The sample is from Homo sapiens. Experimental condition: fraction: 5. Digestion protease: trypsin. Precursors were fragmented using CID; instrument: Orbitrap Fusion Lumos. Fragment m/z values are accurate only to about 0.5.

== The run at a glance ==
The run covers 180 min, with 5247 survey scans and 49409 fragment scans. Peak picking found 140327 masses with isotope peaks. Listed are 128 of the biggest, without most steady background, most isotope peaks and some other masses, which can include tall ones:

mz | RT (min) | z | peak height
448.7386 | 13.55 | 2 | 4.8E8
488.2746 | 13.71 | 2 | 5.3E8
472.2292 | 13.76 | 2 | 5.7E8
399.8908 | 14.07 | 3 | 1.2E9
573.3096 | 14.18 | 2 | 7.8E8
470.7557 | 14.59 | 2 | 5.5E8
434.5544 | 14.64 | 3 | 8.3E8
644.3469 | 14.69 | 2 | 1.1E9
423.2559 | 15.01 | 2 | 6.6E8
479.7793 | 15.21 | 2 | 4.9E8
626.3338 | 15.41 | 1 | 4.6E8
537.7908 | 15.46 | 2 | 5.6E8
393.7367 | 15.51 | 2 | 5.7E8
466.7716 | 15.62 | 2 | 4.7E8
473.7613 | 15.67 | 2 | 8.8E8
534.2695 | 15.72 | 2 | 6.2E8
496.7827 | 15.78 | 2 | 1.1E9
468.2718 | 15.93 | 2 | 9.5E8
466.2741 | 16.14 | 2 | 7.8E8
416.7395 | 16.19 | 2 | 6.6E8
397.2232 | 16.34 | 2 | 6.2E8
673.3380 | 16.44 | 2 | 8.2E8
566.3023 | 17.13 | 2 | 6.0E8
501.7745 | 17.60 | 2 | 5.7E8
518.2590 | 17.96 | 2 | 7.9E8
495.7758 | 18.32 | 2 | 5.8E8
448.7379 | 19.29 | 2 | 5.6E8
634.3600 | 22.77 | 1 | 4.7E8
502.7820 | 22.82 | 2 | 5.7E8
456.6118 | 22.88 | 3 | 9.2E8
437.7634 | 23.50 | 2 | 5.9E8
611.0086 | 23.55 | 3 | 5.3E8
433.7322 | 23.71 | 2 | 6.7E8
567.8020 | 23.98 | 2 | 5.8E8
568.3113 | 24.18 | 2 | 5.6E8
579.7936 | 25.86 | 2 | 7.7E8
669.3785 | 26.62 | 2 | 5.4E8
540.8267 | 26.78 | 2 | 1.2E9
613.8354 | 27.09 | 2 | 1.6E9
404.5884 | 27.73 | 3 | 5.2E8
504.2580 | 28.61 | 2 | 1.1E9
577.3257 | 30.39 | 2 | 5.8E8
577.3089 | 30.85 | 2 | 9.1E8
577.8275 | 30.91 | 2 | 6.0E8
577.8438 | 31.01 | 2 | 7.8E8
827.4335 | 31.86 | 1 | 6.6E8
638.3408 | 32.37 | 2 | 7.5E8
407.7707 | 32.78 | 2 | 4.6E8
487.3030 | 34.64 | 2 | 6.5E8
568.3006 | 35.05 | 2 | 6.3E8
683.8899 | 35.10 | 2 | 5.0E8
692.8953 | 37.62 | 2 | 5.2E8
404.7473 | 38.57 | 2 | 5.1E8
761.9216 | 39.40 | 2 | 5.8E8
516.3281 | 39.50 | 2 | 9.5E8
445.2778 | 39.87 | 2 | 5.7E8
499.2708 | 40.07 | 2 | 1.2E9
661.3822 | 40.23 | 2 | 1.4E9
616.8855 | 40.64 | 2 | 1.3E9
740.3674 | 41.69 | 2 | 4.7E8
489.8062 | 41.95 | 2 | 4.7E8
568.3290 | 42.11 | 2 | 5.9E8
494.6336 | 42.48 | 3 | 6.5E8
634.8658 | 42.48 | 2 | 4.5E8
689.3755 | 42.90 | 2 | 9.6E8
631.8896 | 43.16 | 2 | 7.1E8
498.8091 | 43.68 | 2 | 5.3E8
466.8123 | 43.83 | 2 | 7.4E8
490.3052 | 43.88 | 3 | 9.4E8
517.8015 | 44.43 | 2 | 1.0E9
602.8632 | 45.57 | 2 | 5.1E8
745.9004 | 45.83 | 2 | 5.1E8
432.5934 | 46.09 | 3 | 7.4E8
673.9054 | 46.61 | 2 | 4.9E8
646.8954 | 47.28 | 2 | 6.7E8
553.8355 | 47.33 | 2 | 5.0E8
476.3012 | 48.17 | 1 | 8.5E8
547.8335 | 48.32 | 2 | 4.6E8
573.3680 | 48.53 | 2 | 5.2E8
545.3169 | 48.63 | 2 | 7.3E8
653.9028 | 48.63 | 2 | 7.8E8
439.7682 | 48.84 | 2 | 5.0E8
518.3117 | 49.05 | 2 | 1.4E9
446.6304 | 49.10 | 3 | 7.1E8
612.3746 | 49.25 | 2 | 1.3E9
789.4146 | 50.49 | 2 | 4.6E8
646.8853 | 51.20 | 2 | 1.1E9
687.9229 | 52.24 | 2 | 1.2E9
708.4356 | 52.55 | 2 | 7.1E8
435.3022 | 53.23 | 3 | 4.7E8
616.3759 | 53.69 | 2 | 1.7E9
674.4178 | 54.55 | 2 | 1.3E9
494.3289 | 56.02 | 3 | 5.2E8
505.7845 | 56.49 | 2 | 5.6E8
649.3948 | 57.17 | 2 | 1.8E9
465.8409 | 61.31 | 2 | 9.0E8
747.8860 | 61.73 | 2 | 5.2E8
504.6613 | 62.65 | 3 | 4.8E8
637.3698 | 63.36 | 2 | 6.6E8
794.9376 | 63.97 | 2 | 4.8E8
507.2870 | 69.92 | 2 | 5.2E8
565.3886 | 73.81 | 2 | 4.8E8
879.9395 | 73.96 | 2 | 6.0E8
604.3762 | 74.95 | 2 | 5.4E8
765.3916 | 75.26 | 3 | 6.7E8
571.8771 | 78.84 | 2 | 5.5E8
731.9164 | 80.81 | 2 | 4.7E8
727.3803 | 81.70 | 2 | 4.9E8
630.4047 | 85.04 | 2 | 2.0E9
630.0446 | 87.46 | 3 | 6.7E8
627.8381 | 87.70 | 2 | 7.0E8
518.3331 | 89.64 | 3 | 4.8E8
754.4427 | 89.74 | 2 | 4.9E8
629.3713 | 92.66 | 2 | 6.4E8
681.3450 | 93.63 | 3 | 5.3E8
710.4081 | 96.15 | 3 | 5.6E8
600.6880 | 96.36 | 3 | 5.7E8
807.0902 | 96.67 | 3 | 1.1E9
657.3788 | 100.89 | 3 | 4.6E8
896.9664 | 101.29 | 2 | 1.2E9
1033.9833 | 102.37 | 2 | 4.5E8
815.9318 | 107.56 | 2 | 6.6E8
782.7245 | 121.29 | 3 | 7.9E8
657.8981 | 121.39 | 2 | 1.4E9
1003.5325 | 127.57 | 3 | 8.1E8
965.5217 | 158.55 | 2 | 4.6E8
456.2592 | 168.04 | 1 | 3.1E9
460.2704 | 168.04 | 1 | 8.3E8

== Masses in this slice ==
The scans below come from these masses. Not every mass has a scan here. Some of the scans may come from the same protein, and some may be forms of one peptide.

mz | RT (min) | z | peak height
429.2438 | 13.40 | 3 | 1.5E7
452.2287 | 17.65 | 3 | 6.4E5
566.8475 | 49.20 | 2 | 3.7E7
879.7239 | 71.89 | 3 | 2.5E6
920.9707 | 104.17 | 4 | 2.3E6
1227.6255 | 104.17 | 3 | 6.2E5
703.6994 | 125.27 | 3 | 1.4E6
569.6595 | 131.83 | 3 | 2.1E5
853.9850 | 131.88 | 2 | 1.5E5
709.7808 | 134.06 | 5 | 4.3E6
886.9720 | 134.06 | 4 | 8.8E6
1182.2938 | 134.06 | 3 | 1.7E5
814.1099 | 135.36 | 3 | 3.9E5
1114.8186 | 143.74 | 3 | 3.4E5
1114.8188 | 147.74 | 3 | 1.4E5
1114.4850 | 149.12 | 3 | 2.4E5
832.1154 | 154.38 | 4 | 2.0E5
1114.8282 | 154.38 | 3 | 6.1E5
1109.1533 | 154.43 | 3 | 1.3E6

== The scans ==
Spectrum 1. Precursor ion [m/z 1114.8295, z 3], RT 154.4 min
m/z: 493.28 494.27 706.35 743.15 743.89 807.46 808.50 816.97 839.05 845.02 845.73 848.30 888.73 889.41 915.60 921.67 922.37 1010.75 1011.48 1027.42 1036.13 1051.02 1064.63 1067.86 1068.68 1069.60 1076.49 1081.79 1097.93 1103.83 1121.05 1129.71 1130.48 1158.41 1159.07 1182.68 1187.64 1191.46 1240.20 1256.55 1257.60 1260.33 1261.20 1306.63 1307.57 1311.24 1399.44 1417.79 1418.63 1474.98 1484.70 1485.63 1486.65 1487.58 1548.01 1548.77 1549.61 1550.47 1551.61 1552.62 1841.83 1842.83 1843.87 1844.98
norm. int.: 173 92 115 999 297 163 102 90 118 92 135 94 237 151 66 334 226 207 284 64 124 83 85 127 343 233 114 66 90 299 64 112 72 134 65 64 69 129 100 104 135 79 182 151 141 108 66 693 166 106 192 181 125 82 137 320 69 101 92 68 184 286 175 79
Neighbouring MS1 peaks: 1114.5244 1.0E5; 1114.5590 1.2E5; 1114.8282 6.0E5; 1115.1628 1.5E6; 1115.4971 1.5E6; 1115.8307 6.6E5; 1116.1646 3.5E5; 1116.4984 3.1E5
Best hit: [TMT6plex]-NGEEGM[Oxidation]DIDDPFSGFPMGMGGFTNVNFGR as its M+2 isotope
P(correct): 0.75
Other possibilities: [TMT6plex]-N[Deamidated]GEEGM[Oxidation]DIDDPFSGFPMGMGGFTNVNFGR as its M+1 isotope [0.15]
A deamidated peptide is hard to tell from a heavier isotope of the unmodified one.
Identified fragments under the best match:
y4	493.28
y6	706.35
y14²⁺	743.15
y7	807.46
y7 isotope	808.50
y16²⁺	845.02
y17²⁺	888.73
y19²⁺	1010.75
y9	1011.48
y20²⁺	1067.86
y10	1068.68
y10 isotope	1069.60
y12	1256.55
y14	1484.70
y14 isotope	1485.63

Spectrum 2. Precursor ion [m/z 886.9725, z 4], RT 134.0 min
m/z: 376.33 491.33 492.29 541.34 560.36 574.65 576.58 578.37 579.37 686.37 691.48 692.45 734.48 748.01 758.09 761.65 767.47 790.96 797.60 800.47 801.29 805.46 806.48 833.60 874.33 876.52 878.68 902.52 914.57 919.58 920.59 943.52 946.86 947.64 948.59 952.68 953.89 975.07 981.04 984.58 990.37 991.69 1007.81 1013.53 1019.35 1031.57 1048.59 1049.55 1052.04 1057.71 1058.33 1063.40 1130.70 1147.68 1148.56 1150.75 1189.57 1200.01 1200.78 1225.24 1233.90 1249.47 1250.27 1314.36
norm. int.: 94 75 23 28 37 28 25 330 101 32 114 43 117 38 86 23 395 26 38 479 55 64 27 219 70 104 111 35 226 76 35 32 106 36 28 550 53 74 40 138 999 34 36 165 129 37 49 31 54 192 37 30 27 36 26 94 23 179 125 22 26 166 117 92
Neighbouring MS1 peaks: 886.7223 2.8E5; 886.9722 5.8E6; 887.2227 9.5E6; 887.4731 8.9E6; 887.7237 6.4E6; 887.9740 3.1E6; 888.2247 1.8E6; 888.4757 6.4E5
Best hit: [TMT6plex]-DLIDEGHAATQLVNQLHDVVVENNLSDK[TMT6plex]
P(correct): 0.90
Other possibilities: -
Identified fragments:
y1	376.33
y2	491.33
y2 isotope	492.29
y3-H2O	560.36
y3	578.37
y3 isotope	579.37
b4	686.37
y4	691.48
y4 isotope	692.45
b18³⁺	734.48
b19³⁺	767.47
b20³⁺	800.47
y5	805.46
y5 isotope	806.48
b21³⁺	833.60
b22³⁺	876.52
y6-NH3	902.52
b23³⁺	914.57
y6	919.58
y6 isotope	920.59
y7-NH3	1031.57
y7	1048.59
y7 isotope	1049.55
y8-NH3	1130.70
y8	1147.68
y8 isotope	1148.56
b20²⁺	1200.01
b21²⁺	1249.47

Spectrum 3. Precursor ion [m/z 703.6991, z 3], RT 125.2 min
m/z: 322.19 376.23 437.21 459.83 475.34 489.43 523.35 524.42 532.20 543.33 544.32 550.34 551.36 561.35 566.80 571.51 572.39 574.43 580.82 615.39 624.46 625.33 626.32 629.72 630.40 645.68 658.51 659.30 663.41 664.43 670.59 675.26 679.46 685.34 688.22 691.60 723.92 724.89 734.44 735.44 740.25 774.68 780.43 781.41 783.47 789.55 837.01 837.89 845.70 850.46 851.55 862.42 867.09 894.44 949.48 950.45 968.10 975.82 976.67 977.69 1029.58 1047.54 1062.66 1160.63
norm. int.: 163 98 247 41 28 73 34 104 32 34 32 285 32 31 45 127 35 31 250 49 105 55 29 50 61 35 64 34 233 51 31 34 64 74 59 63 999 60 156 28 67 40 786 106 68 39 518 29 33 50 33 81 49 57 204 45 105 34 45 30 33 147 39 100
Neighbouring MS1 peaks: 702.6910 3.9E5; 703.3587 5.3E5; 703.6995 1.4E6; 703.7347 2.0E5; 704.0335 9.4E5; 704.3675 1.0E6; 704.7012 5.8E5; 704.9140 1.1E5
Best hit: [TMT6plex]-VMNTNEEISQAILDFR
P(correct): 0.99
Other possibilities: -
Identified fragments:
y2	322.19
y3	437.21
y8²⁺	475.34
b7²⁺	524.42
y4	550.34
y4 isotope	551.36
b3	574.43
b8²⁺	580.82
b9²⁺	624.46
y5	663.41
y5 isotope	664.43
b11²⁺	723.92
y6	734.44
y6 isotope	735.44
b12²⁺	780.43
b5	789.55
b13²⁺	837.01
y7	862.42
b14²⁺	894.44
y8	949.48
y8 isotope	950.45
b15²⁺	968.10
b7-H2O	1029.58
b7	1047.54
y9	1062.66
b8	1160.63

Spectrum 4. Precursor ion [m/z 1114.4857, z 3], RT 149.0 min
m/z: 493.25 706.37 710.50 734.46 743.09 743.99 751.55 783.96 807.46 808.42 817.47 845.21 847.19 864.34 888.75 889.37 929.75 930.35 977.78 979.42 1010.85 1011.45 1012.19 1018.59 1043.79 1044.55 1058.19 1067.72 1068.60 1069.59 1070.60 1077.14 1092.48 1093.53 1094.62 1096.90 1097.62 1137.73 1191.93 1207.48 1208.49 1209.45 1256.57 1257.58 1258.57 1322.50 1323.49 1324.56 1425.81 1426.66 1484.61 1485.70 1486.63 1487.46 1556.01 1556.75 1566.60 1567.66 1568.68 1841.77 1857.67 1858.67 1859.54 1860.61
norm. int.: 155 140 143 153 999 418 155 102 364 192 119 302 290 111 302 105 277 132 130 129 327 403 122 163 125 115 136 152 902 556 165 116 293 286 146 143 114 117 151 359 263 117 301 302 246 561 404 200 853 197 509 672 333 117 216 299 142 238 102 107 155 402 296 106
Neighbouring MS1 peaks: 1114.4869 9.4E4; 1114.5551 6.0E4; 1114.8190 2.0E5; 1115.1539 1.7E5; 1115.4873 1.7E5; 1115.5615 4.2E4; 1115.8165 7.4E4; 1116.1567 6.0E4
Best hit: [TMT6plex]-N[Deamidated]GEEGM[Oxidation]DIDDPFSGFPMGMGGFTNVNFGR
P(correct): 0.90
Other possibilities: -
Identified fragments:
y4	493.25
y6	706.37
b11²⁺	710.50
y14²⁺	743.09
b12²⁺	783.96
y7	807.46
y7 isotope	808.42
y16²⁺	845.21
b6	864.34
y17²⁺	888.75
b15²⁺	929.75
b16²⁺	977.78
b7	979.42
y19²⁺	1010.85
y9	1011.45
b17²⁺	1043.79
b8	1092.48
b19²⁺	1137.73
b9	1207.48
b9 isotope	1208.49
y12	1256.57
b10	1322.50
b10 isotope	1323.49
y14	1484.61
b27²⁺	1556.01
b12	1566.60
b15	1857.67

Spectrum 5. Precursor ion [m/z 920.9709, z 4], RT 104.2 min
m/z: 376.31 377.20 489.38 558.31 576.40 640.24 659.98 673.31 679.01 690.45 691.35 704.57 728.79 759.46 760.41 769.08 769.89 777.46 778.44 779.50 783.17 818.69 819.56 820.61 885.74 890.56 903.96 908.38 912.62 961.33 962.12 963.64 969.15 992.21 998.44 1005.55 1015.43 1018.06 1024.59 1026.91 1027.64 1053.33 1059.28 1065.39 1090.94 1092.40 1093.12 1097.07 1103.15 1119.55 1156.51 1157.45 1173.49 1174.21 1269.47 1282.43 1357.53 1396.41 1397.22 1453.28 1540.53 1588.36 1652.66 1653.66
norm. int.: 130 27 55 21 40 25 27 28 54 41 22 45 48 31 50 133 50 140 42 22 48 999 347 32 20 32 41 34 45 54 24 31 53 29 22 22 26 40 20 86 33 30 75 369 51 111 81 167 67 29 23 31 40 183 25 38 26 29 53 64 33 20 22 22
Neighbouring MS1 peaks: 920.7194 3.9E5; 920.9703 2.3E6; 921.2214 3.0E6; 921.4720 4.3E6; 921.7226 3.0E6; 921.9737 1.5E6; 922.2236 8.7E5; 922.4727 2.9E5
Best hit: [TMT6plex]-K[TMT6plex]LAEGSAYEEVPTSMMYSENDISNSIK[TMT6plex]
P(correct): 0.99
Other possibilities: -
Identified fragments:
y1	376.31
y1 isotope	377.20
y2	489.38
y3	576.40
y4	690.45
y4 isotope	691.35
b9²⁺	704.57
y5-H2O	759.46
b10²⁺	769.08
y5	777.46
y5 isotope	778.44
b11²⁺	818.69
y6	890.56
b14²⁺	961.33
y7	1005.55
b15²⁺	1026.91
b6-NH3	1027.64
b16²⁺	1092.40
y8	1119.55
b21²⁺	1396.41

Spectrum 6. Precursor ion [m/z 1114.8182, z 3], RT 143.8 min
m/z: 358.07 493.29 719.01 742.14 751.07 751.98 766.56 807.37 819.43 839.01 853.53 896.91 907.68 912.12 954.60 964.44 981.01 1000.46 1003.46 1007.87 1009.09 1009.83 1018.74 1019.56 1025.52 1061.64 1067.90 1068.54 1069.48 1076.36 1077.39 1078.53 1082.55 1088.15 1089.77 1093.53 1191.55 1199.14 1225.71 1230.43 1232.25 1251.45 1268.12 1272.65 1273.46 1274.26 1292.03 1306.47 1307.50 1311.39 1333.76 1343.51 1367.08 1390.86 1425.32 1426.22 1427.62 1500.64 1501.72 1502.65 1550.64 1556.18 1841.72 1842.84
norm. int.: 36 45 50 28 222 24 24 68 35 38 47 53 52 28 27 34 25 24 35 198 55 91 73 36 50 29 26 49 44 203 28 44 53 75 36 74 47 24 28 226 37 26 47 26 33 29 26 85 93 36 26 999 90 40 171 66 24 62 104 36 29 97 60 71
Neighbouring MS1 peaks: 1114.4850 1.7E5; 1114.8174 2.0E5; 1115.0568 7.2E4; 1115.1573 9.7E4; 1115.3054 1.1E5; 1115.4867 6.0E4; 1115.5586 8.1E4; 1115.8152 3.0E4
Best hit: [TMT6plex]-N[Deamidated]GEEGMDIDDPFSGFPMGM[Oxidation]GGFTNVNFGR as its M+1 isotope
P(correct): 0.70
Other possibilities: -
Identified fragments:
y4	493.29
y14²⁺	751.07
y7	807.37
y19-NH3²⁺ or y19-H2O²⁺	1009.83
y10	1068.54
b8	1076.36
b8 isotope	1077.39
b9	1191.55
b22²⁺	1268.12
y12	1272.65
b10	1306.47
b25²⁺	1425.32
y14	1500.64
b12	1550.64
b15	1841.72
b15 isotope	1842.84

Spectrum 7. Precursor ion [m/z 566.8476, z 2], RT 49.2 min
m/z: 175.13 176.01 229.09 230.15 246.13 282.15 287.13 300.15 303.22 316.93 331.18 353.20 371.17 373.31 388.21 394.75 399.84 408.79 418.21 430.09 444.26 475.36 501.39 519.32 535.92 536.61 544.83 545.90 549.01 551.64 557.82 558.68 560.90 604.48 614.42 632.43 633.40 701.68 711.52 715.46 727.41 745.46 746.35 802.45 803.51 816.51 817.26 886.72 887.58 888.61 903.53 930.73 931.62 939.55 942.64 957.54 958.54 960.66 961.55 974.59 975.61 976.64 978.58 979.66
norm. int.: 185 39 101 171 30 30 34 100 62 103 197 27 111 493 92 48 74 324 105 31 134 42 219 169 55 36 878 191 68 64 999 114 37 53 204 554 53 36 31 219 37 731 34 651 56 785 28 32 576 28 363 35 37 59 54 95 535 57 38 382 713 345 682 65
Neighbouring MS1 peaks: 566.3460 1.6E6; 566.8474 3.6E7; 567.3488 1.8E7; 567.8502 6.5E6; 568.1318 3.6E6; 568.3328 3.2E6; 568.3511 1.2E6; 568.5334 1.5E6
Best hit: [TMT6plex]-TSTILAAAR
P(correct): 0.99
Other possibilities: -
Identified fragments:
y1	175.13
y2-NH3	229.09
y2	246.13
y3-NH3	300.15
a1	303.22
b1	331.18
y4-NH3	371.17
y4	388.21
b2	418.21
y5 or b3-H2O	501.39
b3	519.32
precursor-H2O²⁺	557.82
a4	604.48
y6	614.42
b4	632.43
b4 isotope	633.40
y7	715.46
b5-H2O	727.41
b5	745.46
b5 isotope	746.35
y8	802.45
y8 isotope	803.51
b6	816.51
b7	887.58
b7 isotope	888.61
b8	958.54

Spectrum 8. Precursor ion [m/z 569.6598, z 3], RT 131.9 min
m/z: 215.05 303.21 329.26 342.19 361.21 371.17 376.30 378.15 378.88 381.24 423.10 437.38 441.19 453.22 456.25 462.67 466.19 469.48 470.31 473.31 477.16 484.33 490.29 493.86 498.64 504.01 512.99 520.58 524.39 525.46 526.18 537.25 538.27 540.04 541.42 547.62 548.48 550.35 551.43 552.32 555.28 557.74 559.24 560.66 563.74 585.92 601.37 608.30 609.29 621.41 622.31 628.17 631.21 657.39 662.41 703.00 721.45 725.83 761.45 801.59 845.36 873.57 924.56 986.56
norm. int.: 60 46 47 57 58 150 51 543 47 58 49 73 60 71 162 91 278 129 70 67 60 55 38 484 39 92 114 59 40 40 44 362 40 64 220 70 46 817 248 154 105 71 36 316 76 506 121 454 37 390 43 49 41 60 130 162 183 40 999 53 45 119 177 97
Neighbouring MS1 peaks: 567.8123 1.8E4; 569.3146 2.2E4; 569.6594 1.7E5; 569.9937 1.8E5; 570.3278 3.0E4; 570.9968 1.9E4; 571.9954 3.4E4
Best hit: [TMT6plex]-NSLLTDIIAAYQR
P(correct): 0.90
Other possibilities: -
Identified fragments:
y2	303.21
y6²⁺	361.21
b6²⁺	437.38
y3	466.19
b7²⁺	493.86
y4	537.25
y4 isotope	538.27
b8-H2O²⁺	541.42
b8²⁺	550.35
b9²⁺	585.92
y5	608.30
y5 isotope	609.29
b10²⁺	621.41
b4	657.39
b11²⁺	703.00
y6	721.45
b6	873.57
b7	986.56

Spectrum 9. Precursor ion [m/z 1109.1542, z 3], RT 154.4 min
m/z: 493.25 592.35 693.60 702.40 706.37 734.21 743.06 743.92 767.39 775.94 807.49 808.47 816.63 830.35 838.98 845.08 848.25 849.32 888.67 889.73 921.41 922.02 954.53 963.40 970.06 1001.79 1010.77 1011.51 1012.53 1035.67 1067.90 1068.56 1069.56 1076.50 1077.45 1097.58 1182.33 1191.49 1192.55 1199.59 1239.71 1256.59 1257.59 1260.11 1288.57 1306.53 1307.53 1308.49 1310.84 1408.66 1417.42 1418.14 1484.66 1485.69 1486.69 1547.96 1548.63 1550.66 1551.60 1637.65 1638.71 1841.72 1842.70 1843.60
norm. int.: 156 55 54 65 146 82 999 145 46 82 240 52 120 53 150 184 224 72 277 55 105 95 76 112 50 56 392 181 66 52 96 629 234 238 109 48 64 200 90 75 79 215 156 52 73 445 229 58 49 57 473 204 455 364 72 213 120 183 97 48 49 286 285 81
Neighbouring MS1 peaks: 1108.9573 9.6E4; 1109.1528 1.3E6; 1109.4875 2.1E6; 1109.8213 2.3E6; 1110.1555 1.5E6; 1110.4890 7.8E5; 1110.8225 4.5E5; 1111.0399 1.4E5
Relative to scan 4, this peptide measures about 15.99 Da lighter. Shared peaks include that scan's y7, y9, y12, y14, y14²⁺, y16²⁺, y17²⁺ and y19²⁺. Shifted by that mass, divided by the ion's charge: scan 4's b7 to 963.40, b8 to 1076.50, b9 to 1191.49, b10 to 1306.53, b11²⁺ to 702.40.
Best hit: [TMT6plex]-N[Deamidated]GEEGMDIDDPFSGFPMGMGGFTNVNFGR
P(correct): 0.90
Other possibilities: -
Identified fragments:
y4	493.25
y5	592.35
b11²⁺	702.40
y6	706.37
y14²⁺	743.06
b12²⁺	775.94
y7	807.49
y7 isotope	808.47
y15²⁺	816.63
b6-H2O	830.35
b14-H2O²⁺	838.98
y16²⁺	845.08
b6 or b14²⁺	848.25
y17²⁺	888.67
b15²⁺	921.41
y8	954.53
b7	963.40
b16²⁺	970.06
y19²⁺	1010.77
y9	1011.51
y9 isotope	1012.53
b17²⁺	1035.67
y20²⁺	1067.90
y10	1068.56
y10 isotope	1069.56
b8	1076.50
b8 isotope	1077.45
y22²⁺	1182.33
b9	1191.49
b9 isotope	1192.55
y11	1199.59
y23²⁺	1239.71
y12	1256.59
y12 isotope	1257.59
b22²⁺	1260.11
b10-H2O	1288.57
b10	1306.53
b10 isotope	1307.53
b23²⁺	1310.84
b25²⁺	1417.42
y14	1484.66
y14 isotope	1485.69
b27²⁺	1547.96
b12	1550.66
b12 isotope	1551.60
b13	1637.65
b13 isotope	1638.71
b15	1841.72
b15 isotope	1842.70

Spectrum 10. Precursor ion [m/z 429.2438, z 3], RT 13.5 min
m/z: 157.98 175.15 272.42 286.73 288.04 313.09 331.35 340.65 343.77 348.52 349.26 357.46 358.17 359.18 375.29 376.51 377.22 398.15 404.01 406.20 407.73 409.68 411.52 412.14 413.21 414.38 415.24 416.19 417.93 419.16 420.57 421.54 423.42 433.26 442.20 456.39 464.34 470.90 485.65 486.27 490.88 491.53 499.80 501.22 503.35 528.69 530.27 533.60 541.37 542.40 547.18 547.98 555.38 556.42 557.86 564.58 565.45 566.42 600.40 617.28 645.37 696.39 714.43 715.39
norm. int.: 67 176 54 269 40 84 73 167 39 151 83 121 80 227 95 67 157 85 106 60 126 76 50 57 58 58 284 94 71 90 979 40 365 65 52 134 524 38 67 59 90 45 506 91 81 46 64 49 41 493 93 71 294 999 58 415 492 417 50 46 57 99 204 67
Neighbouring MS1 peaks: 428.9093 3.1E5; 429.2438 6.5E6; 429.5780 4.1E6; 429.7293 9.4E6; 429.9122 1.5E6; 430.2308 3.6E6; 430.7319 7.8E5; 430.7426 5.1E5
Best hit: [TMT6plex]-EGRPNQSLR
P(correct): 0.99
Other possibilities: -
Identified fragments:
y1	175.15
b3²⁺	286.73
y6²⁺ or y3-NH3	358.17
b1	359.18
y3	375.29
b2-H2O	398.15
precursor-H2O³⁺	423.42
b6²⁺	456.39
y8²⁺	464.34
b7-H2O²⁺	490.88
b7²⁺	499.80
y4	503.35
b8²⁺	556.42
y5	617.28
y6-H2O	696.39
y6	714.43
y6 isotope	715.39

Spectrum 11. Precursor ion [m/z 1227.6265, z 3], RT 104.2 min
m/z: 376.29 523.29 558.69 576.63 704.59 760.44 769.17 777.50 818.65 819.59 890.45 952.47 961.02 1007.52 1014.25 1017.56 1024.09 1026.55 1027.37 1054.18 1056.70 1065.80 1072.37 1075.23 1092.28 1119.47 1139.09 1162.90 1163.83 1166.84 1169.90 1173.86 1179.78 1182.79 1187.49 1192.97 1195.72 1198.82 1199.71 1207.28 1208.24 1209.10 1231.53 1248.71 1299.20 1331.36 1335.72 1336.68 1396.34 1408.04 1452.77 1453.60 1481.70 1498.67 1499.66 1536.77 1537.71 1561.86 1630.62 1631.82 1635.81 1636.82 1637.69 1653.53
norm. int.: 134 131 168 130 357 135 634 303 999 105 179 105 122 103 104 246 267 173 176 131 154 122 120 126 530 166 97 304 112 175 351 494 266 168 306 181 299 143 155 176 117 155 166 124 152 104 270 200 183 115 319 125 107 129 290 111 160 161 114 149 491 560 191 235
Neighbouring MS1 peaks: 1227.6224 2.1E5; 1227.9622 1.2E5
Same neutral mass as scan 5, at another charge and at about the same time. The peaks in common include that scan's b11²⁺, b14²⁺, b16²⁺, b21²⁺, y1, y5, y6 and y8.
Best hit: [TMT6plex]-K[TMT6plex]LAEGSAYEEVPTSMMYSENDISNSIK[TMT6plex]
P(correct): 0.99
Other possibilities: -
Identified fragments:
y1	376.29
b9²⁺	704.59
y5-NH3	760.44
b10²⁺	769.17
y5	777.50
b11²⁺	818.65
y6	890.45
b14²⁺	961.02
b15-H2O²⁺	1017.56
b15²⁺ or b6-H2O	1026.55
b16²⁺	1092.28
y8	1119.47
b17²⁺	1173.86
y9-NH3	1231.53
y9	1248.71
y10	1335.72
y10 isotope	1336.68
b21²⁺	1396.34
b22²⁺	1452.77
y11-NH3	1481.70
y11	1498.67
b10	1536.77
b11	1635.81
b11 isotope	1636.82
b26²⁺	1653.53

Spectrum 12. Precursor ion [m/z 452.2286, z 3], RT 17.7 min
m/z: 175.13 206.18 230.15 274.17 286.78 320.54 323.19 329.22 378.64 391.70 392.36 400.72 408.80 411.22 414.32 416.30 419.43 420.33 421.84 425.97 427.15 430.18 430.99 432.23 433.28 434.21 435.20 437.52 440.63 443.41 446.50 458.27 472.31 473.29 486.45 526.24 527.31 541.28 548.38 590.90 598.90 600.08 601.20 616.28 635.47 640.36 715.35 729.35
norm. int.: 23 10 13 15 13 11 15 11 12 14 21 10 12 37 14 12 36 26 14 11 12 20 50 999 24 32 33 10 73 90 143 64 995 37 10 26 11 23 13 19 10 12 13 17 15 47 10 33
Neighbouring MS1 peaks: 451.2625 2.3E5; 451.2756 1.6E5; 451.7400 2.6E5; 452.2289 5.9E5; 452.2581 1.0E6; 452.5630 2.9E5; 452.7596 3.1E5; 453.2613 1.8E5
Best hit: [TMT6plex]-VEPC[Carbamidomethyl]NDHVR
P(correct): 0.90
Other possibilities: -
Identified fragments:
y1	175.13
y3	411.22
a2	430.18
precursor-H2O³⁺	446.50
b2	458.27
b6²⁺	472.31
y4	526.24
b7²⁺	541.28
y5	640.36

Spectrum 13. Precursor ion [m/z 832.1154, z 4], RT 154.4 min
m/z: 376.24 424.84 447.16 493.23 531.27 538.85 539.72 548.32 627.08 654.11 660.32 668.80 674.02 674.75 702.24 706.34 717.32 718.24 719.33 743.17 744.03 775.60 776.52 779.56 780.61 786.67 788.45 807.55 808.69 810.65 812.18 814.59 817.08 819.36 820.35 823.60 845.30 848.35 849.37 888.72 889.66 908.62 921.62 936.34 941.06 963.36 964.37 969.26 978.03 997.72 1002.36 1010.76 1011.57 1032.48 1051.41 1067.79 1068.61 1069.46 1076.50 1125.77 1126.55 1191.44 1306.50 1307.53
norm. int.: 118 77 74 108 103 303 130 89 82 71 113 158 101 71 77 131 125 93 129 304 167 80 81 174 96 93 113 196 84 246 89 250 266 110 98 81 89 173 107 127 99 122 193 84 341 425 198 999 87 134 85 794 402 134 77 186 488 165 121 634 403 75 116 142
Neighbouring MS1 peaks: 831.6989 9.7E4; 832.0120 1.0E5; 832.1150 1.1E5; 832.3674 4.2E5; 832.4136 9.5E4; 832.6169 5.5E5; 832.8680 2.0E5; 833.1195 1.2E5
Same neutral mass as scan 9, in a different charge state and at about the same time. The peaks in common include that scan's y4, y6, y7, y10, y14²⁺, y16²⁺, y17²⁺ and y19²⁺.
Best hit: [TMT6plex]-N[Deamidated]GEEGMDIDDPFSGFPMGMGGFTNVNFGR
P(correct): 0.95
Other possibilities: -
Identified fragments:
b6²⁺	424.84
y4	493.23
b3	531.27
b8²⁺	538.85
b10²⁺	654.11
b4	660.32
b11²⁺	702.24
y6	706.34
b5	717.32
y14²⁺	743.17
y7	807.55
y7 isotope	808.69
y16²⁺	845.30
b6	848.35
b6 isotope	849.37
y17²⁺	888.72
b15²⁺	921.62
b7	963.36
b7 isotope	964.37
y19²⁺	1010.76
y10-NH3	1051.41
y10	1068.61
y10 isotope	1069.46
b8	1076.50
y21²⁺	1125.77
b9	1191.44
b10	1306.50

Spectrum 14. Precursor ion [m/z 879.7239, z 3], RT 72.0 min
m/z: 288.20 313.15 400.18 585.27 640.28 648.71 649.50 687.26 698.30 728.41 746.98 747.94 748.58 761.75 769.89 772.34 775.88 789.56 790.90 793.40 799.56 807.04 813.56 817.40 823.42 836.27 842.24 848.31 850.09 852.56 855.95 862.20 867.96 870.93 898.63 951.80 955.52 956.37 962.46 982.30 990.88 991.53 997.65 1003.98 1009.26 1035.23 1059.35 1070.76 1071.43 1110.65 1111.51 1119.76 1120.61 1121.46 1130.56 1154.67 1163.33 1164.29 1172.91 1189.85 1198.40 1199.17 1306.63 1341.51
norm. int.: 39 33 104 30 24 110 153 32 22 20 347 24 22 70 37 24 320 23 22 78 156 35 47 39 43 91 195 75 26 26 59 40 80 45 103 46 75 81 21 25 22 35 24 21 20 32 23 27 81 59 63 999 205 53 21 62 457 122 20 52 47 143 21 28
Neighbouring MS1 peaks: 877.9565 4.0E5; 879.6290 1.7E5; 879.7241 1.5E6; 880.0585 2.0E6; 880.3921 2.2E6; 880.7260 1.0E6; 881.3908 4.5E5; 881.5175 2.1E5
Best hit: [Acetyl]-AGAASPC[Carbamidomethyl]ANGC[Carbamidomethyl]GPGAPSDAEVLHLC[Carbamidomethyl]R
P(correct): 0.99
Other possibilities: -
Identified fragments:
b4	313.15
b5	400.18
y4	585.27
y11²⁺	648.71
y5	698.30
b8	728.41
y21³⁺	746.98
y22³⁺	775.88
y23³⁺	799.56
b9	842.24
y17²⁺	898.63
y18²⁺	955.52
y19²⁺	990.88
y8	997.65
b11	1059.35
y20²⁺	1071.43
y21²⁺	1119.76
y22²⁺	1163.33
y23²⁺	1198.40
b15	1341.51

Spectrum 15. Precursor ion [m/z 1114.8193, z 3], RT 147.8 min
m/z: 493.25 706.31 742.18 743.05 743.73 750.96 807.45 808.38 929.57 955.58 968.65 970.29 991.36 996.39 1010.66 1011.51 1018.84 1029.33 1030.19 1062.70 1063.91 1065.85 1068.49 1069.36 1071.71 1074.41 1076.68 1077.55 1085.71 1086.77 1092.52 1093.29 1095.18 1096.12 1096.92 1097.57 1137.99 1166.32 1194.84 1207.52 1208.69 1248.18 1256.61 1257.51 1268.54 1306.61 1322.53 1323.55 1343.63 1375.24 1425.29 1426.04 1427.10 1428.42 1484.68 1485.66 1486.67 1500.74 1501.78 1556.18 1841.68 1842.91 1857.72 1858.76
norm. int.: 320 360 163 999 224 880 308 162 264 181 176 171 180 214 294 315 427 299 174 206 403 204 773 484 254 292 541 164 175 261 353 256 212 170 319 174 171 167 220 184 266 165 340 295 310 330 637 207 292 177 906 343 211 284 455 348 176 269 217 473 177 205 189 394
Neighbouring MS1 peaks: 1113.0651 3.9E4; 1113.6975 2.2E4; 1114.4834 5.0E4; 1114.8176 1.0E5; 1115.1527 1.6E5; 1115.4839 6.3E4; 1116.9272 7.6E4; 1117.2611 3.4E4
Best hit: [TMT6plex]-N[Deamidated]GEEGMDIDDPFSGFPMGM[Oxidation]GGFTNVNFGR as its M+1 isotope
P(correct): 0.85
Other possibilities: -
Identified fragments:
y4	493.25
y6	706.31
y14²⁺	750.96
y7	807.45
y7 isotope	808.38
y18²⁺ or b16²⁺	970.29
y9	1011.51
y19²⁺	1018.84
b18²⁺	1063.91
y10	1068.49
y10 isotope	1069.36
b20²⁺	1166.32
b21²⁺	1194.84
b10	1306.61
b25²⁺	1425.29
y14	1500.74
y14 isotope	1501.78
b15	1841.68

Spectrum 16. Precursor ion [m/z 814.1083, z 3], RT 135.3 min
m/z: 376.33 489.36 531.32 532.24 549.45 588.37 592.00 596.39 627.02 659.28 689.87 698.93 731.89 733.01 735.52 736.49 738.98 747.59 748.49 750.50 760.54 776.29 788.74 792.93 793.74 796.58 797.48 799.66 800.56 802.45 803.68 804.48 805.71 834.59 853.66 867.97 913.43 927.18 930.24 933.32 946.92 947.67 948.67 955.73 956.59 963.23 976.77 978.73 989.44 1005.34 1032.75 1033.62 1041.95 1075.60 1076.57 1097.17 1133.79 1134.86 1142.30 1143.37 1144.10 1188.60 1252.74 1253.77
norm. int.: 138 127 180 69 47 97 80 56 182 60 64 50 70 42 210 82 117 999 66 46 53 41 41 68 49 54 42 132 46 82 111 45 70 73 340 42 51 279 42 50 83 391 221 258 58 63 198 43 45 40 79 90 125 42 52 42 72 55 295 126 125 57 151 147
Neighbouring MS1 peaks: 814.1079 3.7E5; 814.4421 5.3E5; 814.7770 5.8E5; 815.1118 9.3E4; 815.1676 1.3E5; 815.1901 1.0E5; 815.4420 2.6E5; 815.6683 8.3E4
Best hit: unknown

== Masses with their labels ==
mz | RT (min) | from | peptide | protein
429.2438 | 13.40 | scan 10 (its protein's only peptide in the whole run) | [TMT6plex]-EGRPNQSLR | HELZ2 (rests on one peptide)
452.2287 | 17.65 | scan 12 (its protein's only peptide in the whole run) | [TMT6plex]-VEPC[Carbamidomethyl]NDHVR | HAGHL (rests on one peptide)
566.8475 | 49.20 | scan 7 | [TMT6plex]-TSTILAAAR | RFC4
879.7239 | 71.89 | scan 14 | [Acetyl]-AGAASPC[Carbamidomethyl]ANGC[Carbamidomethyl]GPGAPSDAEVLHLC[Carbamidomethyl]R | PLCG1
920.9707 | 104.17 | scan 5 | [TMT6plex]-K[TMT6plex]LAEGSAYEEVPTSMMYSENDISNSIK[TMT6plex] | PLCG1
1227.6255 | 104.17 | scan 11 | [TMT6plex]-K[TMT6plex]LAEGSAYEEVPTSMMYSENDISNSIK[TMT6plex] | PLCG1
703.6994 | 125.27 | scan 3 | [TMT6plex]-VMNTNEEISQAILDFR | PIR
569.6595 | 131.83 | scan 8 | [TMT6plex]-NSLLTDIIAAYQR | AFG3L2
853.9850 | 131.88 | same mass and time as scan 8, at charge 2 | [TMT6plex]-NSLLTDIIAAYQR | AFG3L2
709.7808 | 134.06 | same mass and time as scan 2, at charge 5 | [TMT6plex]-DLIDEGHAATQLVNQLHDVVVENNLSDK[TMT6plex] | RFC4
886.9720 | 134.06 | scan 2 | [TMT6plex]-DLIDEGHAATQLVNQLHDVVVENNLSDK[TMT6plex] | RFC4
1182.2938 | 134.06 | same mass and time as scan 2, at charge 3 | [TMT6plex]-DLIDEGHAATQLVNQLHDVVVENNLSDK[TMT6plex] | RFC4
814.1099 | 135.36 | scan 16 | not assigned | -
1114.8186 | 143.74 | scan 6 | [TMT6plex]-N[Deamidated]GEEGMDIDDPFSGFPMGM[Oxidation]GGFTNVNFGR as its M+1 isotope (uncertain) | DNAJB1, if the peptide is right
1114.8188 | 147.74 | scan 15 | [TMT6plex]-N[Deamidated]GEEGMDIDDPFSGFPMGM[Oxidation]GGFTNVNFGR as its M+1 isotope | DNAJB1
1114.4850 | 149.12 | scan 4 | [TMT6plex]-N[Deamidated]GEEGM[Oxidation]DIDDPFSGFPMGMGGFTNVNFGR | DNAJB1
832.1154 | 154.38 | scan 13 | [TMT6plex]-N[Deamidated]GEEGMDIDDPFSGFPMGMGGFTNVNFGR | DNAJB1
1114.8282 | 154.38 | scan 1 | [TMT6plex]-NGEEGM[Oxidation]DIDDPFSGFPMGMGGFTNVNFGR as its M+2 isotope (uncertain) | DNAJB1
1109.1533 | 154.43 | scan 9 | [TMT6plex]-N[Deamidated]GEEGMDIDDPFSGFPMGMGGFTNVNFGR | DNAJB1

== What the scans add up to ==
- Scans 2 and 7: 2 peptides of Replication factor C subunit 4 (RFC4, P35249). These scans cover residues 85-93 and 295-322 of its 363 residues.
- Scans 5, 11 and 14: 2 peptides of 1-phosphatidylinositol 4,5-bisphosphate phosphodiesterase gamma-1 (PLCG1, P19174). These scans cover residues 2-27 and 465-491 of its 1290 residues.